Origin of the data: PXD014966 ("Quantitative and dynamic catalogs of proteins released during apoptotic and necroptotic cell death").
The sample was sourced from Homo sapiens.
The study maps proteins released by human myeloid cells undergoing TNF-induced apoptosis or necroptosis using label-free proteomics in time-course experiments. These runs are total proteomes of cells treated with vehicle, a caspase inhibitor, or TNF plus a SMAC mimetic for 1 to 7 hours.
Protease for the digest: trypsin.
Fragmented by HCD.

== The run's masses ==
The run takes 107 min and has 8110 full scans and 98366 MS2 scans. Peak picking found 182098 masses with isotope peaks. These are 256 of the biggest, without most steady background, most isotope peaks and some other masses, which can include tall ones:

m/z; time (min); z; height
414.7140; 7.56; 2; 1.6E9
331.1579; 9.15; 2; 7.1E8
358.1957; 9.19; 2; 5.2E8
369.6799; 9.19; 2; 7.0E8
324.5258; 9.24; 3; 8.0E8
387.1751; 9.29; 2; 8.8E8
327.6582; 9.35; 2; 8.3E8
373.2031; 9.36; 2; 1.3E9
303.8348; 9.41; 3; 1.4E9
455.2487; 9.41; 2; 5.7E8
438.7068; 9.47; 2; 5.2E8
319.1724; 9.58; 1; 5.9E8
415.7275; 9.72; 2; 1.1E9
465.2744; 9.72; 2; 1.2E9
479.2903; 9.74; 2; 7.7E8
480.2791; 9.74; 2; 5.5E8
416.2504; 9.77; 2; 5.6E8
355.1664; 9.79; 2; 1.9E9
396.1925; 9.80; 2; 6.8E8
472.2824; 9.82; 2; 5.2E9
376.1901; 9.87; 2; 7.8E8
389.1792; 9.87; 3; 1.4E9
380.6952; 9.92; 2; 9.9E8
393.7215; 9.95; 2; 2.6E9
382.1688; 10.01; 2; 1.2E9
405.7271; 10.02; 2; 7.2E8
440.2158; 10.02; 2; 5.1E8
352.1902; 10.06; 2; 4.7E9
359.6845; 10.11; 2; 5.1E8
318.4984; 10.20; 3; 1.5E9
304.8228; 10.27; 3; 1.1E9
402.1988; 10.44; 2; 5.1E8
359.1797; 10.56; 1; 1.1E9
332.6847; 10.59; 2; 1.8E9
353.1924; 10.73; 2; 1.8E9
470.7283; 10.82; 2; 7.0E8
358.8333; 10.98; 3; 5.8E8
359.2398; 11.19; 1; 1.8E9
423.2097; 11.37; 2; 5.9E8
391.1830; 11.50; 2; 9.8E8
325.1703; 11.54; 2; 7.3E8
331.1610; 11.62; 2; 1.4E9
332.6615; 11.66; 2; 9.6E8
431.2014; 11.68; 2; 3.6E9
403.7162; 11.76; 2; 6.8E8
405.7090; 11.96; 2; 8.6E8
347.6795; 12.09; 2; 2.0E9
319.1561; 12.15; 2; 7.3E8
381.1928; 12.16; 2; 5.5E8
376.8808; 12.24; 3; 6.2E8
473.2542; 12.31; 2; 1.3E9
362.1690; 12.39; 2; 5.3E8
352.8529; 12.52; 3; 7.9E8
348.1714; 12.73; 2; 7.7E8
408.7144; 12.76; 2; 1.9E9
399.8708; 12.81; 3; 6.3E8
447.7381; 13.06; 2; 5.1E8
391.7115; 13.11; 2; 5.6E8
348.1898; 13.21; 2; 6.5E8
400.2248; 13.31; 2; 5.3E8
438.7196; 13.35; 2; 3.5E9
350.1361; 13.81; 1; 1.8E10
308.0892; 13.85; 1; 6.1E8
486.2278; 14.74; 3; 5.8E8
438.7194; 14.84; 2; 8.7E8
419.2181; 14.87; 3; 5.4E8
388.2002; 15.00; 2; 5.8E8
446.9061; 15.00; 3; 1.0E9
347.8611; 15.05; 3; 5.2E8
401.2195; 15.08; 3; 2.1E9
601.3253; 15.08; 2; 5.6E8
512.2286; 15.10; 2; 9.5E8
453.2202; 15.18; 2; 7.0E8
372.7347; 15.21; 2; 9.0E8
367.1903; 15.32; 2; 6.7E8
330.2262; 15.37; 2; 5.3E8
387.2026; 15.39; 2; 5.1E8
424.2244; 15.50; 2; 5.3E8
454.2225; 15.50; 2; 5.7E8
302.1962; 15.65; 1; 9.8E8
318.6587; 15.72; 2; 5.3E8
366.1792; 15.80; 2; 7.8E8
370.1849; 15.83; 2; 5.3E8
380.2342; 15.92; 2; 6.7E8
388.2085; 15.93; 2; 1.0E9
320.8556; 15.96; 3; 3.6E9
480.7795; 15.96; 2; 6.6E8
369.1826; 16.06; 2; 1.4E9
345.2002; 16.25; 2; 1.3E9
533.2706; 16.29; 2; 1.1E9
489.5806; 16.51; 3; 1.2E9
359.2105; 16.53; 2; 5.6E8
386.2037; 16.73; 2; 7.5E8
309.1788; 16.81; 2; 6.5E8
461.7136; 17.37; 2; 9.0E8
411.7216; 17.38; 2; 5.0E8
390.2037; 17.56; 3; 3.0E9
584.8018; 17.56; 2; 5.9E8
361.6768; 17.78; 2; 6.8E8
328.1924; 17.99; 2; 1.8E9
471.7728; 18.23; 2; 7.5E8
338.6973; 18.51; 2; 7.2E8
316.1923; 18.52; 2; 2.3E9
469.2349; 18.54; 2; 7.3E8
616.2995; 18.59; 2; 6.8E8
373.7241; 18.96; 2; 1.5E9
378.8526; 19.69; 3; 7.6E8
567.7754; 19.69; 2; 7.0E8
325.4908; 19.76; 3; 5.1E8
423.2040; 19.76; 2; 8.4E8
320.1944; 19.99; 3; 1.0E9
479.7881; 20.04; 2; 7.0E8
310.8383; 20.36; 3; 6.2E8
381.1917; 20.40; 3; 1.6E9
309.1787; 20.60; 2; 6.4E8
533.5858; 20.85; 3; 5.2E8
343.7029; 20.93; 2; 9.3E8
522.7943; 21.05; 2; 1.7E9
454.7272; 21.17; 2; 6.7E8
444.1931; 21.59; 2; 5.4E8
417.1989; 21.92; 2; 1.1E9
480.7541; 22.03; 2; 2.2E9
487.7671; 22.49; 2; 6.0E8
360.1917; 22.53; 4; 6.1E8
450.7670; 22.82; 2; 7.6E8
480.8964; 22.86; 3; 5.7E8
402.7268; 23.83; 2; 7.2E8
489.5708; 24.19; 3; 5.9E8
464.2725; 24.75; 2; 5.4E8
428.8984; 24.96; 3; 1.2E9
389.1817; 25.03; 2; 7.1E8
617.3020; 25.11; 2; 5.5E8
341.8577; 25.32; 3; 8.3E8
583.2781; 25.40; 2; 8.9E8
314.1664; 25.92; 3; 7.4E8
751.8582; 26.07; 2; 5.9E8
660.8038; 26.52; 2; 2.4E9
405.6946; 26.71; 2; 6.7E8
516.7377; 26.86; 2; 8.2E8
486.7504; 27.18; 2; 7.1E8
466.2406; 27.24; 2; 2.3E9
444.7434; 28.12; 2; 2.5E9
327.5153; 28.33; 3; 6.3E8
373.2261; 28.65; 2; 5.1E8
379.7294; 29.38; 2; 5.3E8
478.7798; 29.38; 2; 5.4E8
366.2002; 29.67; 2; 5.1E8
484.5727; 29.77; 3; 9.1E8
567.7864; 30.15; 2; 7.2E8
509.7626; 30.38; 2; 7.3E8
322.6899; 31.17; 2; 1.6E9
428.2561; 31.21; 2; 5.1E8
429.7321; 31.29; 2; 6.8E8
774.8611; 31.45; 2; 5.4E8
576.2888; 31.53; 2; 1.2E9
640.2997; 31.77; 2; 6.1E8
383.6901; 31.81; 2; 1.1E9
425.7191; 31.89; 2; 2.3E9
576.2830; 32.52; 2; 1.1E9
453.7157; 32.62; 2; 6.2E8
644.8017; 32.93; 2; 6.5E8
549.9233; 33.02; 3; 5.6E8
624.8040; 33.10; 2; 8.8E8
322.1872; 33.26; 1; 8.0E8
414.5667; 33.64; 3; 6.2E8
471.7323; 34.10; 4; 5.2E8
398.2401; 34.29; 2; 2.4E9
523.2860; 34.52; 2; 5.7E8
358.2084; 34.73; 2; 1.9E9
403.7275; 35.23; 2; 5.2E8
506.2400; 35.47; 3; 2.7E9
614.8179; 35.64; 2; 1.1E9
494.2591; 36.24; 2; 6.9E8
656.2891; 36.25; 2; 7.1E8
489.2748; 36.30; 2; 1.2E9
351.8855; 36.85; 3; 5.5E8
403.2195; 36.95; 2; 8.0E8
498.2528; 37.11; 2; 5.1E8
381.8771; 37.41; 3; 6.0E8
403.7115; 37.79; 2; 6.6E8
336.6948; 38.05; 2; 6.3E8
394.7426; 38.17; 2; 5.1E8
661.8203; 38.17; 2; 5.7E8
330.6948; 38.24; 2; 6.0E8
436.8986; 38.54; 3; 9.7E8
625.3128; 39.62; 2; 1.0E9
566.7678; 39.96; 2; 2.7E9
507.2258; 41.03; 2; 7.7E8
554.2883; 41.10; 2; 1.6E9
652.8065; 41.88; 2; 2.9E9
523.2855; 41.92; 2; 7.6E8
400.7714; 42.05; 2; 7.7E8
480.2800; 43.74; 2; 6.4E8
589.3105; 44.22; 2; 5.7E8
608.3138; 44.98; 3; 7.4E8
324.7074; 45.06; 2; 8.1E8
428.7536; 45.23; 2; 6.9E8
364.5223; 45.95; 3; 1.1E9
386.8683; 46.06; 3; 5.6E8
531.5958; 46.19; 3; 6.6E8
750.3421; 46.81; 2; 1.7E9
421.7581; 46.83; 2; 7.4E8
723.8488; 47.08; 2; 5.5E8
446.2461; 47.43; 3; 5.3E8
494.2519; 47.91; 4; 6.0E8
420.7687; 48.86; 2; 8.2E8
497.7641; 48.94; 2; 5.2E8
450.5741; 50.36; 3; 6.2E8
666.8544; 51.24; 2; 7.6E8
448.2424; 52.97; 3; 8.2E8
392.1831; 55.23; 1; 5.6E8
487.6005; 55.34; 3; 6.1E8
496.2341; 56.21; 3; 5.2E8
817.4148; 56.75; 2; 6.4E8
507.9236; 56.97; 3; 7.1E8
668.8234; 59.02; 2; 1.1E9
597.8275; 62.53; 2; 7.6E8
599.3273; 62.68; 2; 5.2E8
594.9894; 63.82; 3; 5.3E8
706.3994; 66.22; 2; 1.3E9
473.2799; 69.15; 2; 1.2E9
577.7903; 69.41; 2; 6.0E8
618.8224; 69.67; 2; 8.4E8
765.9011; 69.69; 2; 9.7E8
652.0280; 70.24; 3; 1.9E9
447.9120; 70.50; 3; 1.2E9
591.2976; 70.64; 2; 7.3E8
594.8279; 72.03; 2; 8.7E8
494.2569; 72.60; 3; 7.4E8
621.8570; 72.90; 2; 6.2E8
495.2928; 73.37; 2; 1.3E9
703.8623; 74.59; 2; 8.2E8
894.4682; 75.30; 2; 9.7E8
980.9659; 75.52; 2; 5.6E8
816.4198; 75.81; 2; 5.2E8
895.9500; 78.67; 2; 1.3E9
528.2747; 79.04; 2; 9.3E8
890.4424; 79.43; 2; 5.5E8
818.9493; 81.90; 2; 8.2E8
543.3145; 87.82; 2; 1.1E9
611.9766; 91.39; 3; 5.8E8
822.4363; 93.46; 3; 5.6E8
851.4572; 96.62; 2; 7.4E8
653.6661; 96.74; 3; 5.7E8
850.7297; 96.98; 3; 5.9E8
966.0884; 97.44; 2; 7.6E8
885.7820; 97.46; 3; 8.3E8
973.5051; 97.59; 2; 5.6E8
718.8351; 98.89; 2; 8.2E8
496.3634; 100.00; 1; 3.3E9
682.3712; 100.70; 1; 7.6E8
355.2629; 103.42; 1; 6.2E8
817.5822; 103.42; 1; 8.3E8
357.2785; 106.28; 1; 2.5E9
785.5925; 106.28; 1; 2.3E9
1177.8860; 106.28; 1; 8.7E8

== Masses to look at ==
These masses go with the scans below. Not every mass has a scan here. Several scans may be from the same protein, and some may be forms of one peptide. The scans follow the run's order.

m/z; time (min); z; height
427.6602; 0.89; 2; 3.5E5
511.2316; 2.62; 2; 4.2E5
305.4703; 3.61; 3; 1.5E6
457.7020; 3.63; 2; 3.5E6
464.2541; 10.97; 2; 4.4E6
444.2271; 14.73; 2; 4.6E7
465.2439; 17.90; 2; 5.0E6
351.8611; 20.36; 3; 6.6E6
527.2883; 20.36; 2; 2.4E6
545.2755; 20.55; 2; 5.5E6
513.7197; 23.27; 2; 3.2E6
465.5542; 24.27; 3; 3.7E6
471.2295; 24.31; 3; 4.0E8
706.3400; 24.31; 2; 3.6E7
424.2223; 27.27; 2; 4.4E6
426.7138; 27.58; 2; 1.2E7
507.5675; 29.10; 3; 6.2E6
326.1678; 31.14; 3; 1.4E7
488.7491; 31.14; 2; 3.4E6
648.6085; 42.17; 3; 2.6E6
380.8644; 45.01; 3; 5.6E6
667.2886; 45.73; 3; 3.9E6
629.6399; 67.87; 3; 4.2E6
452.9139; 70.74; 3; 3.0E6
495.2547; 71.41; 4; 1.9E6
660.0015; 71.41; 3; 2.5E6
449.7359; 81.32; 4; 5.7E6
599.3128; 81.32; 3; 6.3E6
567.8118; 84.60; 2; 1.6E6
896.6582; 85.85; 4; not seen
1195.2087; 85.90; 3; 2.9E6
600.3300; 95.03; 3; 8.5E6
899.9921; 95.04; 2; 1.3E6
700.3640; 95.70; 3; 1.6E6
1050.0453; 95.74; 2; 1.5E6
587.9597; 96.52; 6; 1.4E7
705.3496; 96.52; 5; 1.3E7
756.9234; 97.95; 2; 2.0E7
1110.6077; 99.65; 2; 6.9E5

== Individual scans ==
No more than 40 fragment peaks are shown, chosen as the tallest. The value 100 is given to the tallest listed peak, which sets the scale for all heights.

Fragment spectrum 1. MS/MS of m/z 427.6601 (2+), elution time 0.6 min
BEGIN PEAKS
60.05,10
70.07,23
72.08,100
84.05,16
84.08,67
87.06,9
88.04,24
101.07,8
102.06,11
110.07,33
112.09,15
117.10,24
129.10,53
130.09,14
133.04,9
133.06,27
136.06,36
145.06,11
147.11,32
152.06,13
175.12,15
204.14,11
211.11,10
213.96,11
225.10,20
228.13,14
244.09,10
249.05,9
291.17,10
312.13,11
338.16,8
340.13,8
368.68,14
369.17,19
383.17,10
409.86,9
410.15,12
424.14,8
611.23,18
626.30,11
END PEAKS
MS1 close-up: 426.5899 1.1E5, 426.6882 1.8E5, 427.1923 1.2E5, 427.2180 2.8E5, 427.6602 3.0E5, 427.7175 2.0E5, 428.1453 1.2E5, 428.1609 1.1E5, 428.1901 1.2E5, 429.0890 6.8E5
Candidate: DQC[+57.0215]C[+57.0215]SGK [high]
From: Oxysterol-binding protein 1 (OSBP, P22059)
Explained peaks:
147.11 → y1
204.14 → y2
291.17 → y3
611.23 → y5
244.09 → b2
129.10 → y1-H2O
130.09 → y1-NH3
88.04 → a1
60.05 → imm S
84.05 → imm Q-NH3
84.08 → imm K-NH3
101.07 → imm Q
133.04 → imm C(cam)

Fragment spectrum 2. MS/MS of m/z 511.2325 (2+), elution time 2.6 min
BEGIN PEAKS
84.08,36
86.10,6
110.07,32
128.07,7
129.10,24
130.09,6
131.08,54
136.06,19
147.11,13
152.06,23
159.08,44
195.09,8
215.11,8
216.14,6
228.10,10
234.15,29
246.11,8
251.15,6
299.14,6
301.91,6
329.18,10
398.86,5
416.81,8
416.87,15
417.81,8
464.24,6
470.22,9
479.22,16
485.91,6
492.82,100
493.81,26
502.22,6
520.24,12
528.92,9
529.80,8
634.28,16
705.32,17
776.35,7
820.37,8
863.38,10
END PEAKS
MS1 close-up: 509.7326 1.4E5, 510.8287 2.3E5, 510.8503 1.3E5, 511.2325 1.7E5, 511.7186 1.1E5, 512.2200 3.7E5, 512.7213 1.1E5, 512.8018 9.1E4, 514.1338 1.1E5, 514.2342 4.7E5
Candidate: SASAANGNDSK [very high]
From: Polypyrimidine tract-binding protein 1 (PTBP1, P26599)
Explained peaks:
147.11 → y1
234.15 → y2
520.24 → y5
634.28 → y6
705.32 → y7
776.35 → y8
863.38 → y9
159.08 → b2
246.11 → b3
129.10 → y1-H2O
130.09 → y1-NH3
216.14 → y2-H2O
228.10 → b3-H2O
299.14 → b4-H2O
131.08 → a2
84.08 → imm K-NH3

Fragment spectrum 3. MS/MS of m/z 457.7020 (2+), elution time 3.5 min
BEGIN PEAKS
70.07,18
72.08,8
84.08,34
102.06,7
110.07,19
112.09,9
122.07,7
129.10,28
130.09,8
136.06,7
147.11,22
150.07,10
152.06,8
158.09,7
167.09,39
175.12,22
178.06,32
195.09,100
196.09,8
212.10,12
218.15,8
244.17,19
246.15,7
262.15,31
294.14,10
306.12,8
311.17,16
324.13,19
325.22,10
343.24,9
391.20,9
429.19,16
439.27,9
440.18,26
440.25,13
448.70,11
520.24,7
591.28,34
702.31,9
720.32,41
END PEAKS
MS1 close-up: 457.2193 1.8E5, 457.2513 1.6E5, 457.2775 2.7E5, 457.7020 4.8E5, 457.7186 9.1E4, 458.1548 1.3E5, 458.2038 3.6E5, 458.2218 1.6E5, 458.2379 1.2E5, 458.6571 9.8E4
Candidate: GHEAEESR [very high]
From: Oxysterol-binding protein 1 (OSBP, P22059)
Explained peaks:
175.12 → y1
262.15 → y2
391.20 → y3
520.24 → y4
591.28 → y5
720.32 → y6
429.19 → y7^2
195.09 → b2
324.13 → b3
158.09 → y1-NH3
702.31 → y6-H2O
306.12 → b3-H2O
167.09 → a2
448.70 → prec-H2O^2
102.06 → imm E
110.07 → imm H
112.09 → imm R-NH3

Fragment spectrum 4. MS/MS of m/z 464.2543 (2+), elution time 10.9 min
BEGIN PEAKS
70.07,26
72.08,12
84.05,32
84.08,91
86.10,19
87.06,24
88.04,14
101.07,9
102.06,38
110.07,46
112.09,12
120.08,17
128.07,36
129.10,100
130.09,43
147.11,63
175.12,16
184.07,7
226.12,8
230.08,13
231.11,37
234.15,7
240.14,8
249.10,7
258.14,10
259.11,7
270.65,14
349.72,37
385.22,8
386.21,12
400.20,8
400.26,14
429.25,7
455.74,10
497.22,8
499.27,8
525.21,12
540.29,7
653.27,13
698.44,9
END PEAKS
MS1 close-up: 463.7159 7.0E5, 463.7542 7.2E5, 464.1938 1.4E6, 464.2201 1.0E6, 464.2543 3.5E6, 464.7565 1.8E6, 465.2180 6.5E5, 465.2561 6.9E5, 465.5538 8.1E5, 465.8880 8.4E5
Candidate: NDLRPANK [high]
From: Nuclear cap-binding protein subunit 3 (NCBP3, Q53F19)
Explained peaks:
147.11 → y1
429.25 → y4
698.44 → y6
349.72 → y6^2
230.08 → b2
499.27 → b4
129.10 → y1-H2O
130.09 → y1-NH3
87.06 → a1
455.74 → prec-NH3^2
385.22 → DLR internal
70.07 → imm P
84.08 → imm K-NH3
86.10 → imm L/I
88.04 → imm D
112.09 → imm R-NH3

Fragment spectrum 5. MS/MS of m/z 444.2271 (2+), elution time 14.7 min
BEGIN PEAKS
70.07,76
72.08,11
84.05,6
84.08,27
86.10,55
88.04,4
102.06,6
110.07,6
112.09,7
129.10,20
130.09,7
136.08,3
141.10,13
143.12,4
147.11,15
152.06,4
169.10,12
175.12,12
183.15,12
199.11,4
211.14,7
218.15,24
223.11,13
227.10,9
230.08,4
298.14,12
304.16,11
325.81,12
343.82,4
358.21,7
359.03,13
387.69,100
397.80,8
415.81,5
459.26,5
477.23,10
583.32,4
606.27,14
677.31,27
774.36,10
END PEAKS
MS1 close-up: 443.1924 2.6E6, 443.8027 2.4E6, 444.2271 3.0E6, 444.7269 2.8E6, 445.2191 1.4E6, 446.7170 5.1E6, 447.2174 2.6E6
Candidate: LPAESNEK [very high]
From: Oxysterol-binding protein 1 (OSBP, P22059)
Explained peaks:
147.11 → y1
477.23 → y4
606.27 → y5
677.31 → y6
774.36 → y7
387.69 → y7^2
211.14 → b2
129.10 → y1-H2O
130.09 → y1-NH3
183.15 → a2
141.10 → PA-CO internal
169.10 → PA internal
298.14 → PAE internal
70.07 → imm P
84.05 → imm E-H2O
84.08 → imm K-NH3
86.10 → imm L/I
102.06 → imm E

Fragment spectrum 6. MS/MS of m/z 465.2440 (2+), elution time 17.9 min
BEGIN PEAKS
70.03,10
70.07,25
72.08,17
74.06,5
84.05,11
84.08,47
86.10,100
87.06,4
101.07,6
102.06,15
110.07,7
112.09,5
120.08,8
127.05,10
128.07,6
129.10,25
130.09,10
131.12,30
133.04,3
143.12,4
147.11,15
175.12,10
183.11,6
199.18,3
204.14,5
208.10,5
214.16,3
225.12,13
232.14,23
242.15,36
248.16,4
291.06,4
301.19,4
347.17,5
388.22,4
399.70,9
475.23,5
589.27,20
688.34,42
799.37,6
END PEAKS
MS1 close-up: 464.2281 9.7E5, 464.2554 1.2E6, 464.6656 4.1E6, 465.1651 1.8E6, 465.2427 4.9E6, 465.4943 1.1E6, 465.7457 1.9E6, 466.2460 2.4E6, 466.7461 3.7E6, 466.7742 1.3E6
Candidate: LQVNQDGR [very high]
From: 1-phosphatidylinositol 4,5-bisphosphate phosphodiesterase beta-3 (PLCB3, Q01970)
Explained peaks:
175.12 → y1
232.14 → y2
347.17 → y3
475.23 → y4
589.27 → y5
688.34 → y6
242.15 → b2
799.37 → y7-NH3
399.70 → y7-H2O^2
225.12 → b2-NH3
214.16 → a2
72.08 → imm V
84.05 → imm Q-NH3
86.10 → imm L/I
87.06 → imm N
101.07 → imm Q
112.09 → imm R-NH3

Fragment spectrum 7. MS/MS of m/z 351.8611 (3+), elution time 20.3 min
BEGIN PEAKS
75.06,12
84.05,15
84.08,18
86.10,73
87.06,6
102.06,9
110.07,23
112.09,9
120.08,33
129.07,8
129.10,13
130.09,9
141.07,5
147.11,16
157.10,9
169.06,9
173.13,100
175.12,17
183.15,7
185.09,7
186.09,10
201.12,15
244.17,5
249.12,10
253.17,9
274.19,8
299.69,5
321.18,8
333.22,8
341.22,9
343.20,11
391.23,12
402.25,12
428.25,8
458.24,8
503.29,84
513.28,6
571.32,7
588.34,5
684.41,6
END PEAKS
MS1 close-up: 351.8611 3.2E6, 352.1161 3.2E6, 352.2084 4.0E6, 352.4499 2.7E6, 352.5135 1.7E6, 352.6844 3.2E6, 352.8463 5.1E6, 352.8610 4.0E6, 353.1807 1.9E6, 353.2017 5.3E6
Candidate: GQSPLLHSSK [very high]
From: Unconventional myosin-XVIIIa (MYO18A, Q92614)
Explained peaks:
147.11 → y1
321.18 → y3
458.24 → y4
571.32 → y5
684.41 → y6
391.23 → y7^2
186.09 → b2
129.10 → y1-H2O
130.09 → y1-NH3
169.06 → b2-NH3
84.05 → imm Q-NH3
84.08 → imm K-NH3
86.10 → imm L/I
110.07 → imm H

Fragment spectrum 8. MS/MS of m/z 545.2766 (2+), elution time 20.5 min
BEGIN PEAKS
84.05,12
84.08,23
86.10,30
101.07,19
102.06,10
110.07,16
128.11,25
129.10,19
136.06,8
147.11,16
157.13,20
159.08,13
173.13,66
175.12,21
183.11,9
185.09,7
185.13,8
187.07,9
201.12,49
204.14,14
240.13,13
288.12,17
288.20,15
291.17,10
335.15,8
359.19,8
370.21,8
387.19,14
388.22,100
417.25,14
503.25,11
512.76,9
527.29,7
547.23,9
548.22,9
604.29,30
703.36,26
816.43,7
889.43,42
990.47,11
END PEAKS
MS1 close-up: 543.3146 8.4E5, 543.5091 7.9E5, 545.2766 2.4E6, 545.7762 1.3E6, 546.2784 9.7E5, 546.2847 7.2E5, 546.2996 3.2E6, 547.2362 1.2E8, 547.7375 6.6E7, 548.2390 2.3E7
Candidate: VTGEVTDPSGK [very high]
From: Oxysterol-binding protein 1 (OSBP, P22059)
Explained peaks:
147.11 → y1
204.14 → y2
291.17 → y3
388.22 → y4
503.25 → y5
604.29 → y6
703.36 → y7
889.43 → y9
990.47 → y10
201.12 → b2
387.19 → b4
129.10 → y1-H2O
370.21 → y4-H2O
183.11 → b2-H2O
240.13 → b3-H2O
173.13 → a2
359.19 → a4
159.08 → TG internal
185.09 → PS internal
187.07 → GE internal
288.12 → TGE internal
84.05 → imm E-H2O
84.08 → imm K-NH3
102.06 → imm E

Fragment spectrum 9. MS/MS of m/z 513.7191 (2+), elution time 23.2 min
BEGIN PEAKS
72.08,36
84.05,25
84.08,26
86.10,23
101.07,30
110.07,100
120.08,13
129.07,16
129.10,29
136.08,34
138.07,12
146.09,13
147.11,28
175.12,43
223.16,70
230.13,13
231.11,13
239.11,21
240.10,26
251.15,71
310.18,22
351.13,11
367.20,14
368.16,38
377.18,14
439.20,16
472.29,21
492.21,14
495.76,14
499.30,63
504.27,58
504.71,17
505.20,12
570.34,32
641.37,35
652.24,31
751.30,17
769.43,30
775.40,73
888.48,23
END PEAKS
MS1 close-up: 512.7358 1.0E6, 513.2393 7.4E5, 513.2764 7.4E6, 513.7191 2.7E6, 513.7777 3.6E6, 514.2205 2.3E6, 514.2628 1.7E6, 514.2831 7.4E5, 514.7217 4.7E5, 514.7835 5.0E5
Candidate: QFVC[+57.0215]DSDR [very high]
From: Low-density lipoprotein receptor (LDLR, P01130)
Explained peaks:
175.12 → y1
377.18 → y3
492.21 → y4
652.24 → y5
751.30 → y6
101.07 → a1
504.71 → prec-H2O^2
505.20 → prec-NH3^2
72.08 → imm V
84.05 → imm Q-NH3
120.08 → imm F

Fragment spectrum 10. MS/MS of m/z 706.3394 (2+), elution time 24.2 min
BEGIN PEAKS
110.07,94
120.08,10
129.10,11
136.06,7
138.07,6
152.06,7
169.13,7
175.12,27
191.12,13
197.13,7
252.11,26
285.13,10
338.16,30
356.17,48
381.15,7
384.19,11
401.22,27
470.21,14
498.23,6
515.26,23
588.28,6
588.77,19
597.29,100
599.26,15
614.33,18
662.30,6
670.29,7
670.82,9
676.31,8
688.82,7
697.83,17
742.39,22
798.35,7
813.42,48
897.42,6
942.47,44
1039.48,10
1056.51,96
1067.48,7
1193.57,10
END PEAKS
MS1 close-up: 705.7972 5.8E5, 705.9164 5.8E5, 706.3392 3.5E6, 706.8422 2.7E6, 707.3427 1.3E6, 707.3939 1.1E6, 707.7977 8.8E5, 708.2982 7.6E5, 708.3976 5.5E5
Candidate: AFHNEAQVNPER [very high]
From: T-complex protein 1 subunit alpha (TCP1, P17987)
Explained peaks:
175.12 → y1
401.22 → y3
515.26 → y4
614.33 → y5
742.39 → y6
813.42 → y7
942.47 → y8
1056.51 → y9
1193.57 → y10
597.29 → y10^2
670.82 → y11^2
356.17 → b3
470.21 → b4
599.26 → b5
670.29 → b6
798.35 → b7
897.42 → b8
384.19 → y3-NH3
498.23 → y4-NH3
1039.48 → y9-NH3
588.28 → y10-H2O^2
588.77 → y10-NH3^2
662.30 → y11-NH3^2
338.16 → b3-H2O
191.12 → a2
697.83 → prec-NH3^2
252.11 → HN internal
285.13 → FH internal
381.15 → HNE internal
110.07 → imm H
120.08 → imm F

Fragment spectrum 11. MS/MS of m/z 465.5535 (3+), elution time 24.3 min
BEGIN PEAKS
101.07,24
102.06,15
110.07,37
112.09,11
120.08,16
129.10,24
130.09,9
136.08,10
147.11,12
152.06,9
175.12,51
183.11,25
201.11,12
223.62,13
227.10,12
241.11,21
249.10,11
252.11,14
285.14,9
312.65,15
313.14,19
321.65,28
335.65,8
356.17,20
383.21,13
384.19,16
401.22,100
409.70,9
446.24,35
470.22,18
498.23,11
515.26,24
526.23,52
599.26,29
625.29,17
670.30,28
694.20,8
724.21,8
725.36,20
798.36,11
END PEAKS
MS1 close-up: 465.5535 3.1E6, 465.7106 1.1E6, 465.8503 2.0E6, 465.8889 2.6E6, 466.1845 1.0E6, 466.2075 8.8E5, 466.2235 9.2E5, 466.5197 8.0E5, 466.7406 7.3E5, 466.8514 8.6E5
Candidate: AFHNEAQ[-17.0265]VNPER [very low] / AFHNEAQVN[-17.0265]PER [very low]
From: T-complex protein 1 subunit alpha (TCP1, P17987), if the peptide is right
Explained peaks for the first candidate:
175.12 → y1
401.22 → y3
201.11 → y3^2
515.26 → y4
725.36 → y6
356.17 → b3
599.26 → b5
670.30 → b6
335.65 → b6^2
383.21 → y3-H2O
384.19 → y3-NH3
498.23 → y4-NH3
227.10 → PE internal
252.11 → HN internal
285.14 → FH internal
102.06 → imm E
110.07 → imm H
112.09 → imm R-NH3
120.08 → imm F

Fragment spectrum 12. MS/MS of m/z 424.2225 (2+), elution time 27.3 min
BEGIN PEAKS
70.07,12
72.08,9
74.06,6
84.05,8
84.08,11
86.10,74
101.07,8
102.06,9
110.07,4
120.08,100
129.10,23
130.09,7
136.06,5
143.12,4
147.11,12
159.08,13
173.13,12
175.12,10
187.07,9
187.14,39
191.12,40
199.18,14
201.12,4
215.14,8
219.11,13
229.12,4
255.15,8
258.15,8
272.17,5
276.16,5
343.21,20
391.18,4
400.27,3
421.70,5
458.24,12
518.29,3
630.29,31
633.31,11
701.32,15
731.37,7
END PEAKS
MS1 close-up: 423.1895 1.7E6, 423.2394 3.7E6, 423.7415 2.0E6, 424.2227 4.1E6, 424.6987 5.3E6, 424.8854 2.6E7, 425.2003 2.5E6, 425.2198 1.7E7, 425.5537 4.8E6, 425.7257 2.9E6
Candidate: TILEDEK [high]
From: Low-density lipoprotein receptor (LDLR, P01130)
Explained peaks:
147.11 → y1
276.16 → y2
391.18 → y3
633.31 → y5
215.14 → b2
129.10 → y1-H2O
130.09 → y1-NH3
258.15 → y2-H2O
74.06 → a1
187.14 → a2
84.05 → imm E-H2O
84.08 → imm K-NH3
86.10 → imm L/I
102.06 → imm E

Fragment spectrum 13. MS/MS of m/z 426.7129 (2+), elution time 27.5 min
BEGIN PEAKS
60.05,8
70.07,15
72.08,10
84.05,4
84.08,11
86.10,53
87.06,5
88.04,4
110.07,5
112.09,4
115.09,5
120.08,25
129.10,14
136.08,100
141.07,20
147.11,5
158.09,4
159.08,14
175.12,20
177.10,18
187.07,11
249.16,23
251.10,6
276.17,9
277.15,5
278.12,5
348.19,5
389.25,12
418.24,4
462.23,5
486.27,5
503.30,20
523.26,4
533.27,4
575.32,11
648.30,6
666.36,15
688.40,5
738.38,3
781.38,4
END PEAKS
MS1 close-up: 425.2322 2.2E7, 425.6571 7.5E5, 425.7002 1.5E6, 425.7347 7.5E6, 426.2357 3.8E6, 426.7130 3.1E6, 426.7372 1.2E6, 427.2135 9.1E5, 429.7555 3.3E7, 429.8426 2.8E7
Candidate: ADYNLTR [high]
Explained peaks:
175.12 → y1
276.17 → y2
389.25 → y3
503.30 → y4
666.36 → y5
781.38 → y6
187.07 → b2
158.09 → y1-NH3
486.27 → y4-NH3
159.08 → a2
278.12 → YN internal
86.10 → imm L/I
87.06 → imm N
88.04 → imm D
112.09 → imm R-NH3
136.08 → imm Y

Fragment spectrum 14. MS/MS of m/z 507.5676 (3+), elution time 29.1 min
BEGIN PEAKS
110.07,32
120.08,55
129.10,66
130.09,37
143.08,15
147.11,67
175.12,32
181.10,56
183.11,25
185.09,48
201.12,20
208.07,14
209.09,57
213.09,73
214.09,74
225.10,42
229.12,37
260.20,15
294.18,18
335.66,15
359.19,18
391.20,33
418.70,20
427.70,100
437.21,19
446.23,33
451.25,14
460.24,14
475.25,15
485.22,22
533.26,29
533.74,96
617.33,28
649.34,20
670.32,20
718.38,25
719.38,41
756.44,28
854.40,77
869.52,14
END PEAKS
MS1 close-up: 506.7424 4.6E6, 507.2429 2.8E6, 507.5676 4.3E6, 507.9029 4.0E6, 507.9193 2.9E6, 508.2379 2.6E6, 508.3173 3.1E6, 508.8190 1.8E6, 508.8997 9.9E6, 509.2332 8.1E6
Candidate: EPLDPDPSHSPSDK [very high]
From: Torsin-1A-interacting protein 2 (TOR1AIP2, Q8NFQ8)
Explained peaks:
147.11 → y1
446.23 → y4
533.26 → y5
670.32 → y6
335.66 → y6^2
854.40 → y8
427.70 → y8^2
485.22 → y9^2
533.74 → y10^2
129.10 → y1-H2O
130.09 → y1-NH3
418.70 → y8-H2O^2
209.09 → b2-H2O
437.21 → b4-H2O
185.09 → PS internal
201.12 → LD-CO internal
213.09 → DP internal
225.10 → SH internal
229.12 → LD internal
110.07 → imm H

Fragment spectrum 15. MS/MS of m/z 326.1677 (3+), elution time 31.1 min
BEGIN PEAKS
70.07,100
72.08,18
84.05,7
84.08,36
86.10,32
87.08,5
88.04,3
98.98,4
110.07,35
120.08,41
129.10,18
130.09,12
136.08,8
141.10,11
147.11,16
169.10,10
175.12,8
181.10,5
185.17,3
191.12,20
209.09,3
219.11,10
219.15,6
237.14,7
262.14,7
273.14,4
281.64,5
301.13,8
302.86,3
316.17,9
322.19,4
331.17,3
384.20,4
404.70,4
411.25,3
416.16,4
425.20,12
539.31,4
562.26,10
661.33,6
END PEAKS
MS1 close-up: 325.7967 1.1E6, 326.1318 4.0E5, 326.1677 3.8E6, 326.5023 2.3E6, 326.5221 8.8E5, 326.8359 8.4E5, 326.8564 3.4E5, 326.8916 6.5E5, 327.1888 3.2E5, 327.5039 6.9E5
Candidate: PAFVHYDK [very high]
From: Proline-, glutamic acid- and leucine-rich protein 1 (PELP1, Q8IZL8)
Explained peaks:
147.11 → y1
262.14 → y2
425.20 → y3
562.26 → y4
281.64 → y4^2
661.33 → y5
331.17 → y5^2
404.70 → y6^2
169.10 → b2
316.17 → b3
129.10 → y1-H2O
130.09 → y1-NH3
141.10 → a2
191.12 → AF-CO internal
219.11 → AF internal
237.14 → VH internal
273.14 → HY-CO internal
301.13 → HY internal
384.20 → FVH internal
416.16 → HYD internal
70.07 → imm P
72.08 → imm V
84.08 → imm K-NH3
88.04 → imm D
110.07 → imm H
120.08 → imm F
136.08 → imm Y

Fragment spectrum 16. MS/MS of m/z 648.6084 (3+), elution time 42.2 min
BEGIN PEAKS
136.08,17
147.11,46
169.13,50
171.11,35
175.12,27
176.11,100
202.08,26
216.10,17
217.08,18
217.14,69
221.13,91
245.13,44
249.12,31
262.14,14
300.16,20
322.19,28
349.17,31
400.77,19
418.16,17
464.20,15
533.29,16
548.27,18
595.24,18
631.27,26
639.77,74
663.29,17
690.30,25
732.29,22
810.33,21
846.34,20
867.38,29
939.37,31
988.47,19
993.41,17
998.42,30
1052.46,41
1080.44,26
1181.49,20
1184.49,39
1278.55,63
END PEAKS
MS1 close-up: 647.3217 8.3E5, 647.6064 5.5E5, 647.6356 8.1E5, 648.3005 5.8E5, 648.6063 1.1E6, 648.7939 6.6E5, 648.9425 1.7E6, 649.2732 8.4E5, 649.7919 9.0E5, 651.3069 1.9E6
Candidate: FTNSDTPTSFNHMDSDK [very high]
From: Torsin-1A-interacting protein 2 (TOR1AIP2, Q8NFQ8)
Explained peaks:
147.11 → y1
262.14 → y2
349.17 → y3
464.20 → y4
595.24 → y5
732.29 → y6
846.34 → y7
993.41 → y8
1080.44 → y9
1181.49 → y10
1278.55 → y11
639.77 → y11^2
690.30 → y12^2
249.12 → b2
631.27 → y11-NH3^2
221.13 → a2
202.08 → NS internal
216.10 → TN internal
217.08 → DT internal
300.16 → TPT internal
418.16 → TNSD internal

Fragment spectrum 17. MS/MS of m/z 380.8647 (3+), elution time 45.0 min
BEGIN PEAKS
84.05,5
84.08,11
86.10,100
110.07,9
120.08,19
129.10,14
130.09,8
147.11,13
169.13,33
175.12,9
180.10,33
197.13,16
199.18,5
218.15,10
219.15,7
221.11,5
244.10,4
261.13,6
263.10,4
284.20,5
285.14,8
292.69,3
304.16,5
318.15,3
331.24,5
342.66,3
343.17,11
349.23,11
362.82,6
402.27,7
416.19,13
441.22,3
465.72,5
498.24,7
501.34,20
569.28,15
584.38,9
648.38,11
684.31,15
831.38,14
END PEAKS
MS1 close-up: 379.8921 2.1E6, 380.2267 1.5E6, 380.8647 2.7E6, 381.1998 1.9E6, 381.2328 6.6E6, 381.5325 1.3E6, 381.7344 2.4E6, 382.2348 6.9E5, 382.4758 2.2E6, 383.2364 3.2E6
Candidate: IPVFDAGHER [very high]
From: DNA methyltransferase 1-associated protein 1 (DMAP1, Q9NPF5)
Explained peaks:
175.12 → y1
304.16 → y2
441.22 → y3
221.11 → y3^2
498.24 → y4
569.28 → y5
285.14 → y5^2
684.31 → y6
342.66 → y6^2
831.38 → y7
416.19 → y7^2
465.72 → y8^2
343.17 → y9^3
169.13 → PV-CO internal
197.13 → PV internal
263.10 → FD internal
84.05 → imm E-H2O
86.10 → imm L/I
110.07 → imm H
120.08 → imm F
Apparently also in the isolation window: LM[+15.9949]VALAK, 2+, precursor 381.23. Ions: y1 147.11, y2 218.15, b2 261.13, y3 331.24, y4 402.27, y5 501.34, y6 648.38

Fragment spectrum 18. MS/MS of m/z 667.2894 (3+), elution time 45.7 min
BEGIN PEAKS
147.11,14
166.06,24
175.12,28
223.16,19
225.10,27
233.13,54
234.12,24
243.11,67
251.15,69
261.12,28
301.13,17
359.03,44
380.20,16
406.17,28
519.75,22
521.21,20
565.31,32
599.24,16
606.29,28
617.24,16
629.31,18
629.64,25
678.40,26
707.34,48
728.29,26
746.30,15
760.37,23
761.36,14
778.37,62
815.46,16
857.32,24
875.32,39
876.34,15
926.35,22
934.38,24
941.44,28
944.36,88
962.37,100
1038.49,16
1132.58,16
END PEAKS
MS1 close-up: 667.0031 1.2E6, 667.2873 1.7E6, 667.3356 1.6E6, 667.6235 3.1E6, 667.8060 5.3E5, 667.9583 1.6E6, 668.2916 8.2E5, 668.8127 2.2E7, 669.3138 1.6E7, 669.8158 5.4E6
Candidate: EESRDEESPYATSLYHS [very high]
From: LysM and putative peptidoglycan-binding domain-containing protein 2 (LYSMD2, Q8IV50)
Explained peaks:
243.11 → y2
406.17 → y3
606.29 → y5
707.34 → y6
778.37 → y7
941.44 → y8
1038.49 → y9
519.75 → y9^2
746.30 → b6
962.37 → b8
225.10 → y2-H2O
760.37 → y7-H2O
599.24 → b5-H2O
728.29 → b6-H2O
857.32 → b7-H2O
944.36 → b8-H2O
521.21 → b9-H2O^2
934.38 → a8
233.13 → PY-CO internal
261.12 → PY internal
301.13 → YH internal

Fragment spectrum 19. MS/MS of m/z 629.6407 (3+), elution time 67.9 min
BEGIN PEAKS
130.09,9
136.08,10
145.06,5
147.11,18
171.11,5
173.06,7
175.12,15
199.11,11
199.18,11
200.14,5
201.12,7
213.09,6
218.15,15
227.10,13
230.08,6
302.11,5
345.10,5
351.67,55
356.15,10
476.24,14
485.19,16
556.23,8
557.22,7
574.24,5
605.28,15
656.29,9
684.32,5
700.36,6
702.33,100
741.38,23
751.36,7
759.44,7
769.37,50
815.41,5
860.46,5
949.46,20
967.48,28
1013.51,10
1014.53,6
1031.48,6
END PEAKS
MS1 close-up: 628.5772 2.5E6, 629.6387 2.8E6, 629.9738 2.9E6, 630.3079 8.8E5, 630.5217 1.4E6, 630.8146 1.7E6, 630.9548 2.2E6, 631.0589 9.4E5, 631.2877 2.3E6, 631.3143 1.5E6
Candidate: [+57.0215]-DGDSVMVLPTIPEEEAK [high]
From: Peroxiredoxin-6 (PRDX6, P30041)
Explained peaks:
147.11 → y1
218.15 → y2
476.24 → y4
605.28 → y5
702.33 → y6
351.67 → y6^2
815.41 → y7
1013.51 → y9
173.06 → b1
230.08 → b2
345.10 → b3
130.09 → y1-NH3
200.14 → y2-H2O
201.12 → y2-NH3
684.32 → y6-H2O
145.06 → a1
171.11 → PT-CO internal
199.11 → PT internal
227.10 → PE internal
356.15 → PEE internal
485.19 → PEEE internal
556.23 → PEEEA internal

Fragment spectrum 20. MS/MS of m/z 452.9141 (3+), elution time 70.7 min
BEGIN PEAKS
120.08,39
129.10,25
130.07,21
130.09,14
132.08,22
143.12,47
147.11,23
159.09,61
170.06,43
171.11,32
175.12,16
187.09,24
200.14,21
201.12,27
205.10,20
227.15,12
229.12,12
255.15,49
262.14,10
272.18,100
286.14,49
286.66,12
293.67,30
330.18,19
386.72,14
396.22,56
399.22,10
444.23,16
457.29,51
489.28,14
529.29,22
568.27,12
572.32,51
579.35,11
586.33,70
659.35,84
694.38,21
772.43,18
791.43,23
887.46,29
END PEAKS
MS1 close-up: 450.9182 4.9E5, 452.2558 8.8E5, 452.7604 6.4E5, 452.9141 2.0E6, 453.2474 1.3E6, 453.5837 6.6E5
Candidate: WIGLDLSN[+0.9840]GKPR [very high]
From: T-complex protein 1 subunit alpha (TCP1, P17987)
Explained peaks:
175.12 → y1
272.18 → y2
457.29 → y4
572.32 → y5
286.66 → y5^2
659.35 → y6
330.18 → y6^2
772.43 → y7
386.72 → y7^2
887.46 → y8
444.23 → y8^2
529.29 → y10^2
143.12 → IG-CO internal
171.11 → IG internal
201.12 → LS internal
229.12 → LD internal
286.14 → GLD internal
399.22 → IGLD internal
159.09 → imm W

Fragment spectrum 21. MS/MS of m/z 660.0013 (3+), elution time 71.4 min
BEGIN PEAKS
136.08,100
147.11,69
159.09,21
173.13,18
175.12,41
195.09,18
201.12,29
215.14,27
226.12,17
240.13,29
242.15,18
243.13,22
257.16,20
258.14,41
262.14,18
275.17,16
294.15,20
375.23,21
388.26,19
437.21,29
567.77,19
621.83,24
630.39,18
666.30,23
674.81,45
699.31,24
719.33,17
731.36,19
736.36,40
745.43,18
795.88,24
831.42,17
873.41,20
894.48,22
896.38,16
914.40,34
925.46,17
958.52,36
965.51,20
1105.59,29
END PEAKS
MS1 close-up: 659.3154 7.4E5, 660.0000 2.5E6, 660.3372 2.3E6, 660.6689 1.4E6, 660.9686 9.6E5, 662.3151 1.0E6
Candidate: KEDTYVHFNVDIELQK [very high]
From: Axin interactor, dorsalization-associated protein (AIDA, Q96BJ3)
Explained peaks:
147.11 → y1
275.17 → y2
388.26 → y3
630.39 → y5
958.52 → y8
1105.59 → y9
621.83 → y10^2
925.46 → y15^2
258.14 → b2
736.36 → b6
873.41 → b7
437.21 → b7^2
567.77 → b9^2
674.81 → b11^2
731.36 → b12^2
795.88 → b13^2
257.16 → y2-H2O
240.13 → b2-H2O
719.33 → b6-NH3
666.30 → b11-NH3^2
215.14 → IE-CO internal
242.15 → LQ internal
243.13 → IE internal
136.08 → imm Y

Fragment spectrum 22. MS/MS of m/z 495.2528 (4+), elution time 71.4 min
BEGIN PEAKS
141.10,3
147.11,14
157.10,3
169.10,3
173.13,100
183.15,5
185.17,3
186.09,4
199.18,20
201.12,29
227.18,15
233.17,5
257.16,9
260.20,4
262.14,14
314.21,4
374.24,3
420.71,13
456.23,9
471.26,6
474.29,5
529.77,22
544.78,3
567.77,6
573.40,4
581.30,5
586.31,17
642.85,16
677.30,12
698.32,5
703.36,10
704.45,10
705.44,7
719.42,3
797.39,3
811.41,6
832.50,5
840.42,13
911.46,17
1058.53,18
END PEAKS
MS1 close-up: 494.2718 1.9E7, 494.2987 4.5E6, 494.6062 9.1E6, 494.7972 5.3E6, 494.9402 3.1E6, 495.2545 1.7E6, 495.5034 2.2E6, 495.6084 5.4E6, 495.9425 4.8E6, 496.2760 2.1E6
Candidate: KEDTYVHFNVDIELQK [low]
From: Axin interactor, dorsalization-associated protein (AIDA, Q96BJ3), if the peptide is right
Explained peaks:
147.11 → y1
567.77 → b9^2
257.16 → y2-H2O
544.78 → y9-NH3^2

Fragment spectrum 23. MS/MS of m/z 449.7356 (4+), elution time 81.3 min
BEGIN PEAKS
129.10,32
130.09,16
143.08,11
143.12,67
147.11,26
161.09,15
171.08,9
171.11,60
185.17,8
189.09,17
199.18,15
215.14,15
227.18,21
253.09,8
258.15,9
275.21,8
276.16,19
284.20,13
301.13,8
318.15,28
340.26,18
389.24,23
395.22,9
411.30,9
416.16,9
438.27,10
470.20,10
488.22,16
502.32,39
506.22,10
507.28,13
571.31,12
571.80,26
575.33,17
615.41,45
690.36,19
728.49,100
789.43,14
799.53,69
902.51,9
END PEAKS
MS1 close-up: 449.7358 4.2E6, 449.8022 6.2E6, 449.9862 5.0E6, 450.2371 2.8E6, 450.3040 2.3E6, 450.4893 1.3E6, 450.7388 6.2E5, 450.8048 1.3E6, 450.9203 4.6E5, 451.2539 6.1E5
Candidate: STFSTLQELVDHYKK [very high]
From: Tyrosine-protein kinase HCK (HCK, P08631)
Explained peaks:
147.11 → y1
275.21 → y2
438.27 → y3
575.33 → y4
690.36 → y5
789.43 → y6
395.22 → y6^2
902.51 → y7
189.09 → b2
129.10 → y1-H2O
130.09 → y1-NH3
507.28 → y8-H2O^2
571.31 → y9-H2O^2
571.80 → y9-NH3^2
171.08 → b2-H2O
318.15 → b3-H2O
506.22 → b5-H2O
161.09 → a2
416.16 → DHY internal

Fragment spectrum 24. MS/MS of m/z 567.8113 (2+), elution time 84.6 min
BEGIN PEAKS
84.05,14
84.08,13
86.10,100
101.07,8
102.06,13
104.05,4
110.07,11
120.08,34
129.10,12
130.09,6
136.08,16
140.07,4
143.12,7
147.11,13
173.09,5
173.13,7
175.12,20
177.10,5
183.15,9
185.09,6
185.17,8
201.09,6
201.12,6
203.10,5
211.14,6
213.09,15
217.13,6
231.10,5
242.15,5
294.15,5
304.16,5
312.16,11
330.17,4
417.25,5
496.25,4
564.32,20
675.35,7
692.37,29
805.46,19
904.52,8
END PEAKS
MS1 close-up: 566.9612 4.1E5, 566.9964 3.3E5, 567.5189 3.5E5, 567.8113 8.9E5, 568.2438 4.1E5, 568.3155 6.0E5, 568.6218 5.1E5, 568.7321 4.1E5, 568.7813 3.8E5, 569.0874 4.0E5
Candidate: ETVIQFLER [very high]
From: Nucleolar pre-ribosomal-associated protein 1 (URB1, O60287)
Explained peaks:
175.12 → y1
304.16 → y2
417.25 → y3
564.32 → y4
692.37 → y5
805.46 → y6
904.52 → y7
231.10 → b2
330.17 → b3
675.35 → y5-NH3
213.09 → b2-H2O
312.16 → b3-H2O
102.06 → a1
203.10 → a2
173.13 → TV-CO internal
201.12 → TV internal
242.15 → IQ internal
84.05 → imm E-H2O
86.10 → imm L/I
101.07 → imm Q
120.08 → imm F

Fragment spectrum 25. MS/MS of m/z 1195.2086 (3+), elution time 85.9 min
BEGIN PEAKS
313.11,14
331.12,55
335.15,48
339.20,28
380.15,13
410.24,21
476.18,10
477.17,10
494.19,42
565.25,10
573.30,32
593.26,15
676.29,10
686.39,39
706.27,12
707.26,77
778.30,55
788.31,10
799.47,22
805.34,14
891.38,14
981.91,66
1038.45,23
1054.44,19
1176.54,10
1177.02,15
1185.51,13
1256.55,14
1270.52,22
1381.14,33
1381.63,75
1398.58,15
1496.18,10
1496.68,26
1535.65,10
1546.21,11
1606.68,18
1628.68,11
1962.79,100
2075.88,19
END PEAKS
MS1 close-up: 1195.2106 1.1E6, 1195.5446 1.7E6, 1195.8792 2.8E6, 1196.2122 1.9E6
Candidate: NSEYVTEPIQAYIIPSGDAHQSEYIAPC[+57.0215]DC[+57.0215]R [very high]
From: Xaa-Pro aminopeptidase 1 (XPNPEP1, Q9NQW7)
Explained peaks:
335.15 → y2
707.26 → y5
778.30 → y6
891.38 → y7
1054.44 → y8
1270.52 → y10
1398.58 → y11
1535.65 → y12
1606.68 → y13
981.91 → y17^2
2075.88 → y18
1038.45 → y18^2
1381.14 → y24^2
1496.18 → y26^2
331.12 → b3
494.19 → b4
593.26 → b5
313.11 → b3-H2O
476.18 → b4-H2O
477.17 → b4-NH3
676.29 → b6-H2O
805.34 → b7-H2O
339.20 → PIQ internal
380.15 → SEY internal
410.24 → PIQA internal
573.30 → PIQAY internal
686.39 → PIQAYI internal
1381.63 → y24^2 13C
1496.68 → y26^2 13C

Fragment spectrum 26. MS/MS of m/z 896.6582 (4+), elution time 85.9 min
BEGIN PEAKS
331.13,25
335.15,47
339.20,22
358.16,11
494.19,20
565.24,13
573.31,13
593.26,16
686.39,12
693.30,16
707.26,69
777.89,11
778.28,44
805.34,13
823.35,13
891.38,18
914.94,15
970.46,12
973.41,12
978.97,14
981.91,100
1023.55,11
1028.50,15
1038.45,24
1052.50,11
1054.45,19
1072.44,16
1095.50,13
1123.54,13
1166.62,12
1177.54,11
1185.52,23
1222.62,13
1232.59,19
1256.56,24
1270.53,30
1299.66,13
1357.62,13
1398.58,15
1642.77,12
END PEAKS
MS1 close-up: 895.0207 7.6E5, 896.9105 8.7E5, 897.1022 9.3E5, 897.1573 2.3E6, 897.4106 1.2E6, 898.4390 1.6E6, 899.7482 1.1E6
Same neutral mass as scan 25, at another charge and at about the same time. Shared peaks include that scan's y2, y5, y7, y8, y10, y11, y17^2 and y18^2.
Candidate: NSEYVTEPIQAYIIPSGDAHQSEYIAPC[+57.0215]DC[+57.0215]R [high]
From: Xaa-Pro aminopeptidase 1 (XPNPEP1, Q9NQW7)
Explained peaks:
335.15 → y2
707.26 → y5
891.38 → y7
1054.45 → y8
1270.53 → y10
1398.58 → y11
981.91 → y17^2
1038.45 → y18^2
331.13 → b3
494.19 → b4
593.26 → b5
823.35 → b7
1232.59 → b11
973.41 → y17-NH3^2
805.34 → b7-H2O
339.20 → PIQ internal
565.24 → PSGDAH internal
573.31 → PIQAY internal
686.39 → PIQAYI internal

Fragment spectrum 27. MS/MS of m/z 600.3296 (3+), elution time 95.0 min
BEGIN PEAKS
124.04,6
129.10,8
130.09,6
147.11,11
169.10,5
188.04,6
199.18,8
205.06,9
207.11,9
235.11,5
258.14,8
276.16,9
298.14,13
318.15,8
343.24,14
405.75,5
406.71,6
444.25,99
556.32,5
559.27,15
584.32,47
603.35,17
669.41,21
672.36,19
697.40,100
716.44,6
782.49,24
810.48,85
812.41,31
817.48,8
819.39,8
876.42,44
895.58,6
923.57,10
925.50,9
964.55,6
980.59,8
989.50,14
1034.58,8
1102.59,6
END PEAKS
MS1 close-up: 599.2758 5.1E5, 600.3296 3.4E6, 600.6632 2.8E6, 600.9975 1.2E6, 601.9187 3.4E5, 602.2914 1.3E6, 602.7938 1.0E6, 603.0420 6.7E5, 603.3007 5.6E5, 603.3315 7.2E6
Candidate: NRELAILLGM[+15.9949]LDPAEK [very high]
From: Peroxiredoxin-6 (PRDX6, P30041)
Explained peaks:
147.11 → y1
276.16 → y2
444.25 → y4
559.27 → y5
672.36 → y6
819.39 → y7
876.42 → y8
989.50 → y9
1102.59 → y10
584.32 → b5
697.40 → b6
810.48 → b7
405.75 → b7^2
923.57 → b8
980.59 → b9
129.10 → y1-H2O
130.09 → y1-NH3
258.14 → y2-H2O
812.41 → y8-CH4SO
925.50 → y9-CH4SO
556.32 → a5
669.41 → a6
782.49 → a7
895.58 → a8
169.10 → PA internal
205.06 → GM[+15.9949] internal
298.14 → PAE internal
318.15 → LGM[+15.9949] internal
Apparently also in the isolation window: FSFTLPYPVK, 2+, precursor 599.83. Ions: b2 235.11, y3 343.24, y5 603.35, y6 716.44, y7 817.48, y8 964.55

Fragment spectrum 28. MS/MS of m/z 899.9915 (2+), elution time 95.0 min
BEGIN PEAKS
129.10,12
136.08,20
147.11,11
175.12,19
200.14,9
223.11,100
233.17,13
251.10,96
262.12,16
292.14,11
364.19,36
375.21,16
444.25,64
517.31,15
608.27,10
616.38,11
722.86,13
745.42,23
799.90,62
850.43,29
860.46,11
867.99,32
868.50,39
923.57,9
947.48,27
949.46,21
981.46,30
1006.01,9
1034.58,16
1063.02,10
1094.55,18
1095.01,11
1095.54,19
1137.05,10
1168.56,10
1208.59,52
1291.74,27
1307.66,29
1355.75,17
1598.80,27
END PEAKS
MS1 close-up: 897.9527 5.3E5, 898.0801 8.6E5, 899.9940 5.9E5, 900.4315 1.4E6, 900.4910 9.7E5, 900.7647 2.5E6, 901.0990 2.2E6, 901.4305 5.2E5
Same neutral mass as scan 27, in a different charge state and at about the same time. The peaks in common include scan 27's b8, y1 and y4.
Candidate: NRELAILLGM[+15.9949]LDPAEK [low]
From: Peroxiredoxin-6 (PRDX6, P30041), if the peptide is right
Explained peaks:
147.11 → y1
444.25 → y4
923.57 → b8
1355.75 → b12
129.10 → y1-H2O
1291.74 → b12-CH4SO
867.99 → prec-CH4SO^2
868.50 → prec-CH4SO^2 13C
Apparently also in the isolation window: SYLFNIM[+15.9949]DTPGHVNFSDEVTAGLR, 3+, precursor 900.43. Ions: y1 175.12, b2 251.10, b3 364.19, y5 517.31, y6 616.38, y7 745.42, y9 947.48, y10 1094.55, y11 1208.59, y12 1307.66, y15 1598.80

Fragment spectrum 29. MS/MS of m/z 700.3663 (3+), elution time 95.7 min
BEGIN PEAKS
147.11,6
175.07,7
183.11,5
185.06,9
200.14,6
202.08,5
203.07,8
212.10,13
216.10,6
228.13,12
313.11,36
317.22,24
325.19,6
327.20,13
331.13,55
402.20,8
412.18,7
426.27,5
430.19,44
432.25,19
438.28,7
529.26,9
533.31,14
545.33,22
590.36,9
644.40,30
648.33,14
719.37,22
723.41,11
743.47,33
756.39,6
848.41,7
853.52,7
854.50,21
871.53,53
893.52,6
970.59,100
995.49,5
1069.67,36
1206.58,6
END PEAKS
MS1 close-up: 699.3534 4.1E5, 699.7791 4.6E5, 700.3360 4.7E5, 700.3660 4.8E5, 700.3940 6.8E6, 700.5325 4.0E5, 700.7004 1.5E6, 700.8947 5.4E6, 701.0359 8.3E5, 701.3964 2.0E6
Candidate: PGGLLLGDVAPNFEAN[+0.9840]TTVGR [very high]
From: Peroxiredoxin-6 (PRDX6, P30041)
Explained peaks:
533.31 → y5
648.33 → y6
719.37 → y7
848.41 → y8
995.49 → y9
1206.58 → y11
212.10 → b3
325.19 → b4
438.28 → b5
723.41 → b8
893.52 → b10
590.36 → b7-H2O

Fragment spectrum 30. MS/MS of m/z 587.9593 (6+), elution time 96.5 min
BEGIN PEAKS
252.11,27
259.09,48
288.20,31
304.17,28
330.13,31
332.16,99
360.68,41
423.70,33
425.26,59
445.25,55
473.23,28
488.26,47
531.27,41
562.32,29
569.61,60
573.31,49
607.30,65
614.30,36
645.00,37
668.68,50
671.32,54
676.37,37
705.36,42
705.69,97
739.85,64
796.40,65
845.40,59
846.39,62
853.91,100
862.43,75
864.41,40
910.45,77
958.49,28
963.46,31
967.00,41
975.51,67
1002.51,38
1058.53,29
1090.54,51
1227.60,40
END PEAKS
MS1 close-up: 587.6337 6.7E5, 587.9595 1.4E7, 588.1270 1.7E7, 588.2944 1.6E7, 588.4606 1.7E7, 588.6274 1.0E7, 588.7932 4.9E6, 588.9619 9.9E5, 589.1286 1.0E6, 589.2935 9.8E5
Candidate: M[+15.9949]ALIQM[+15.9949]GSVEEAVQALIDLHNHDLGENHHLR [very high]
From: Polypyrimidine tract-binding protein 1 (PTBP1, P26599)
Explained peaks:
288.20 → y2
425.26 → y3
562.32 → y4
676.37 → y5
862.43 → y7
975.51 → y8
488.26 → y8^2
1090.54 → y9
1227.60 → y10
614.30 → y10^2
671.32 → y11^2
739.85 → y12^2
796.40 → y13^2
531.27 → y13^3
853.91 → y14^2
569.61 → y14^3
910.45 → y15^2
607.30 → y15^3
967.00 → y16^2
645.00 → y16^3
1002.51 → y17^2
668.68 → y17^3
332.16 → b3
445.25 → b4
573.31 → b5
963.46 → b9
845.40 → y7-NH3
958.49 → y8-NH3
846.39 → b8-H2O
304.17 → a3
252.11 → HN internal
259.09 → EE internal
330.13 → EEA internal

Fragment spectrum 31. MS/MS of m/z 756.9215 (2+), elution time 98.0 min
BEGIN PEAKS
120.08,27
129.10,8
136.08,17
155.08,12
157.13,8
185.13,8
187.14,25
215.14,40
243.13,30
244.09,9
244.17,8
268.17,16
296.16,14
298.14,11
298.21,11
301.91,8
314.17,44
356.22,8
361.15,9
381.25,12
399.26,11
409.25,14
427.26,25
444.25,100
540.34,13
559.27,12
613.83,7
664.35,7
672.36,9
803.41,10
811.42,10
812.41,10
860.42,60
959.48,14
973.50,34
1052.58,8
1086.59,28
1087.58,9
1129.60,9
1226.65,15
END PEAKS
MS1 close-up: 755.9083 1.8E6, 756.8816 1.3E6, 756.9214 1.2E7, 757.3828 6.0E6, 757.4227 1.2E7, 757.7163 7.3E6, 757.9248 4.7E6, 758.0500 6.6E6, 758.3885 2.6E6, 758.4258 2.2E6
Relative to scan 27, this peptide measures about 286.14 Da lighter. Shared peaks include that scan's y4, y5 and y6.
Candidate: ELAILLGMLDPAEK [very high]
From: Peroxiredoxin-6 (PRDX6, P30041)
Explained peaks:
444.25 → y4
559.27 → y5
672.36 → y6
803.41 → y7
860.42 → y8
973.50 → y9
1086.59 → y10
243.13 → b2
314.17 → b3
427.26 → b4
540.34 → b5
129.10 → y1-H2O
296.16 → b3-H2O
409.25 → b4-H2O
215.14 → a2
399.26 → a4
157.13 → LA-CO internal
185.13 → LA internal
298.14 → PAE internal
298.21 → LAI internal

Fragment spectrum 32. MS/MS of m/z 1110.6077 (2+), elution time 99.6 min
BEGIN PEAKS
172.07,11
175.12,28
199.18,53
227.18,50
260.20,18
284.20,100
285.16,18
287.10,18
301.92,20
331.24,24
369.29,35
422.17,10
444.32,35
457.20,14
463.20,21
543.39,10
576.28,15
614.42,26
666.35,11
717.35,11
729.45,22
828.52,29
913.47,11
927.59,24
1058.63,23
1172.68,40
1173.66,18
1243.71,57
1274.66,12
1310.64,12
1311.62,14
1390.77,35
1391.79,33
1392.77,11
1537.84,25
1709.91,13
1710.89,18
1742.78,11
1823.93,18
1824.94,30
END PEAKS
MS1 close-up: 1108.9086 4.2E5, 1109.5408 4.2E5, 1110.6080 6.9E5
Candidate: IIGINGDFFANMVVDAVLAIK [very high]
From: T-complex protein 1 subunit alpha (TCP1, P17987)
Explained peaks:
260.20 → y2
331.24 → y3
444.32 → y4
543.39 → y5
614.42 → y6
729.45 → y7
828.52 → y8
927.59 → y9
1058.63 → y10
1172.68 → y11
1243.71 → y12
1390.77 → y13
1537.84 → y14
1709.91 → y16
1823.93 → y17
227.18 → b2
284.20 → b3
666.35 → b7-NH3
199.18 → a2
172.07 → NG internal
285.16 → GIN internal
287.10 → NGD internal
1824.94 → y17 13C

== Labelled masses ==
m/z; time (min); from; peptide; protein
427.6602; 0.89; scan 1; DQC[+57.0215]C[+57.0215]SGK; OSBP
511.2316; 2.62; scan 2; SASAANGNDSK; PTBP1
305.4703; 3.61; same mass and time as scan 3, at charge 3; GHEAEESR; OSBP
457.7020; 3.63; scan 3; GHEAEESR; OSBP
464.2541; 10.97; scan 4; NDLRPANK; NCBP3
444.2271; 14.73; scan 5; LPAESNEK; OSBP
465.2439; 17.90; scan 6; LQVNQDGR; PLCB3
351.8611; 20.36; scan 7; GQSPLLHSSK; MYO18A
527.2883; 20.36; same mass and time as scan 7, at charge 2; GQSPLLHSSK; MYO18A
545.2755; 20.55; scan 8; VTGEVTDPSGK; OSBP
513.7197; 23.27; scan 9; QFVC[+57.0215]DSDR; LDLR
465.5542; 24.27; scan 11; AFHNEAQ[-17.0265]VNPER (only a guess); TCP1, if the peptide is right
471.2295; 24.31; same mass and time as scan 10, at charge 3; AFHNEAQVNPER; TCP1
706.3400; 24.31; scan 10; AFHNEAQVNPER; TCP1
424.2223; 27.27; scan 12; TILEDEK; LDLR
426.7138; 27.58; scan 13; ADYNLTR; -
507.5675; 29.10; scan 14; EPLDPDPSHSPSDK; TOR1AIP2
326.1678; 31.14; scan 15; PAFVHYDK; PELP1
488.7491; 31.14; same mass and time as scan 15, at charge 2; PAFVHYDK; PELP1
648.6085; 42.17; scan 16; FTNSDTPTSFNHMDSDK; TOR1AIP2
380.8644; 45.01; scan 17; IPVFDAGHER; DMAP1
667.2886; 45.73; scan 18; EESRDEESPYATSLYHS; LYSMD2
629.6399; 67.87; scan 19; [+57.0215]-DGDSVMVLPTIPEEEAK; PRDX6
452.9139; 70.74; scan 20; WIGLDLSN[+0.9840]GKPR; TCP1
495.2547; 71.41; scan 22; KEDTYVHFNVDIELQK (uncertain); AIDA, if the peptide is right
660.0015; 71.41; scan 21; KEDTYVHFNVDIELQK; AIDA
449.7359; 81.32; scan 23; STFSTLQELVDHYKK; HCK
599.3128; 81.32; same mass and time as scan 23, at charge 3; STFSTLQELVDHYKK; HCK
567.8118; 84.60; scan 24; ETVIQFLER; URB1
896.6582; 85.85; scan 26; NSEYVTEPIQAYIIPSGDAHQSEYIAPC[+57.0215]DC[+57.0215]R; XPNPEP1
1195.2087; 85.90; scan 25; NSEYVTEPIQAYIIPSGDAHQSEYIAPC[+57.0215]DC[+57.0215]R; XPNPEP1
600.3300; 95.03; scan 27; NRELAILLGM[+15.9949]LDPAEK; PRDX6
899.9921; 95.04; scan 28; NRELAILLGM[+15.9949]LDPAEK (uncertain); PRDX6, if the peptide is right
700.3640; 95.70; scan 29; PGGLLLGDVAPNFEAN[+0.9840]TTVGR; PRDX6
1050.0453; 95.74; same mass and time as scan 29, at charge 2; PGGLLLGDVAPNFEAN[+0.9840]TTVGR; PRDX6
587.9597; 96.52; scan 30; M[+15.9949]ALIQM[+15.9949]GSVEEAVQALIDLHNHDLGENHHLR; PTBP1
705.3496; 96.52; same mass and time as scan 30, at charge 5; M[+15.9949]ALIQM[+15.9949]GSVEEAVQALIDLHNHDLGENHHLR; PTBP1
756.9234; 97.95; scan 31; ELAILLGMLDPAEK; PRDX6
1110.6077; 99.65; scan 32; IIGINGDFFANMVVDAVLAIK; TCP1

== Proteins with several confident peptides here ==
- Scans 1, 3, 5 and 8: 4 peptides of Oxysterol-binding protein 1 (OSBP, P22059). These scans cover residues 247-254, 341-347, 627-637 and 670-677 of its 807 residues.
- Scans 2 and 30: 2 peptides of Polypyrimidine tract-binding protein 1 (PTBP1, P26599). These scans cover residues 35-45 and 519-549 of its 557 residues.
- Scans 9 and 12: 2 peptides of Low-density lipoprotein receptor (LDLR, P01130). These scans cover residues 125-132 and 597-603 of its 860 residues.
- Scans 10, 20 and 32: 3 peptides of T-complex protein 1 subunit alpha (TCP1, P17987). These scans cover residues 160-180, 469-480 and 485-496 of its 556 residues. Scan 11 may belong here too.
- Scans 14 and 16: 2 peptides of Torsin-1A-interacting protein 2 (TOR1AIP2, Q8NFQ8). These scans cover residues 111-124 and 426-442 of its 470 residues.
- Scans 19, 27, 29 and 31: 4 peptides of Peroxiredoxin-6 (PRDX6, P30041). These scans cover residues 2-22, 107-122 and 183-199 of its 224 residues. Scan 28 may belong here too.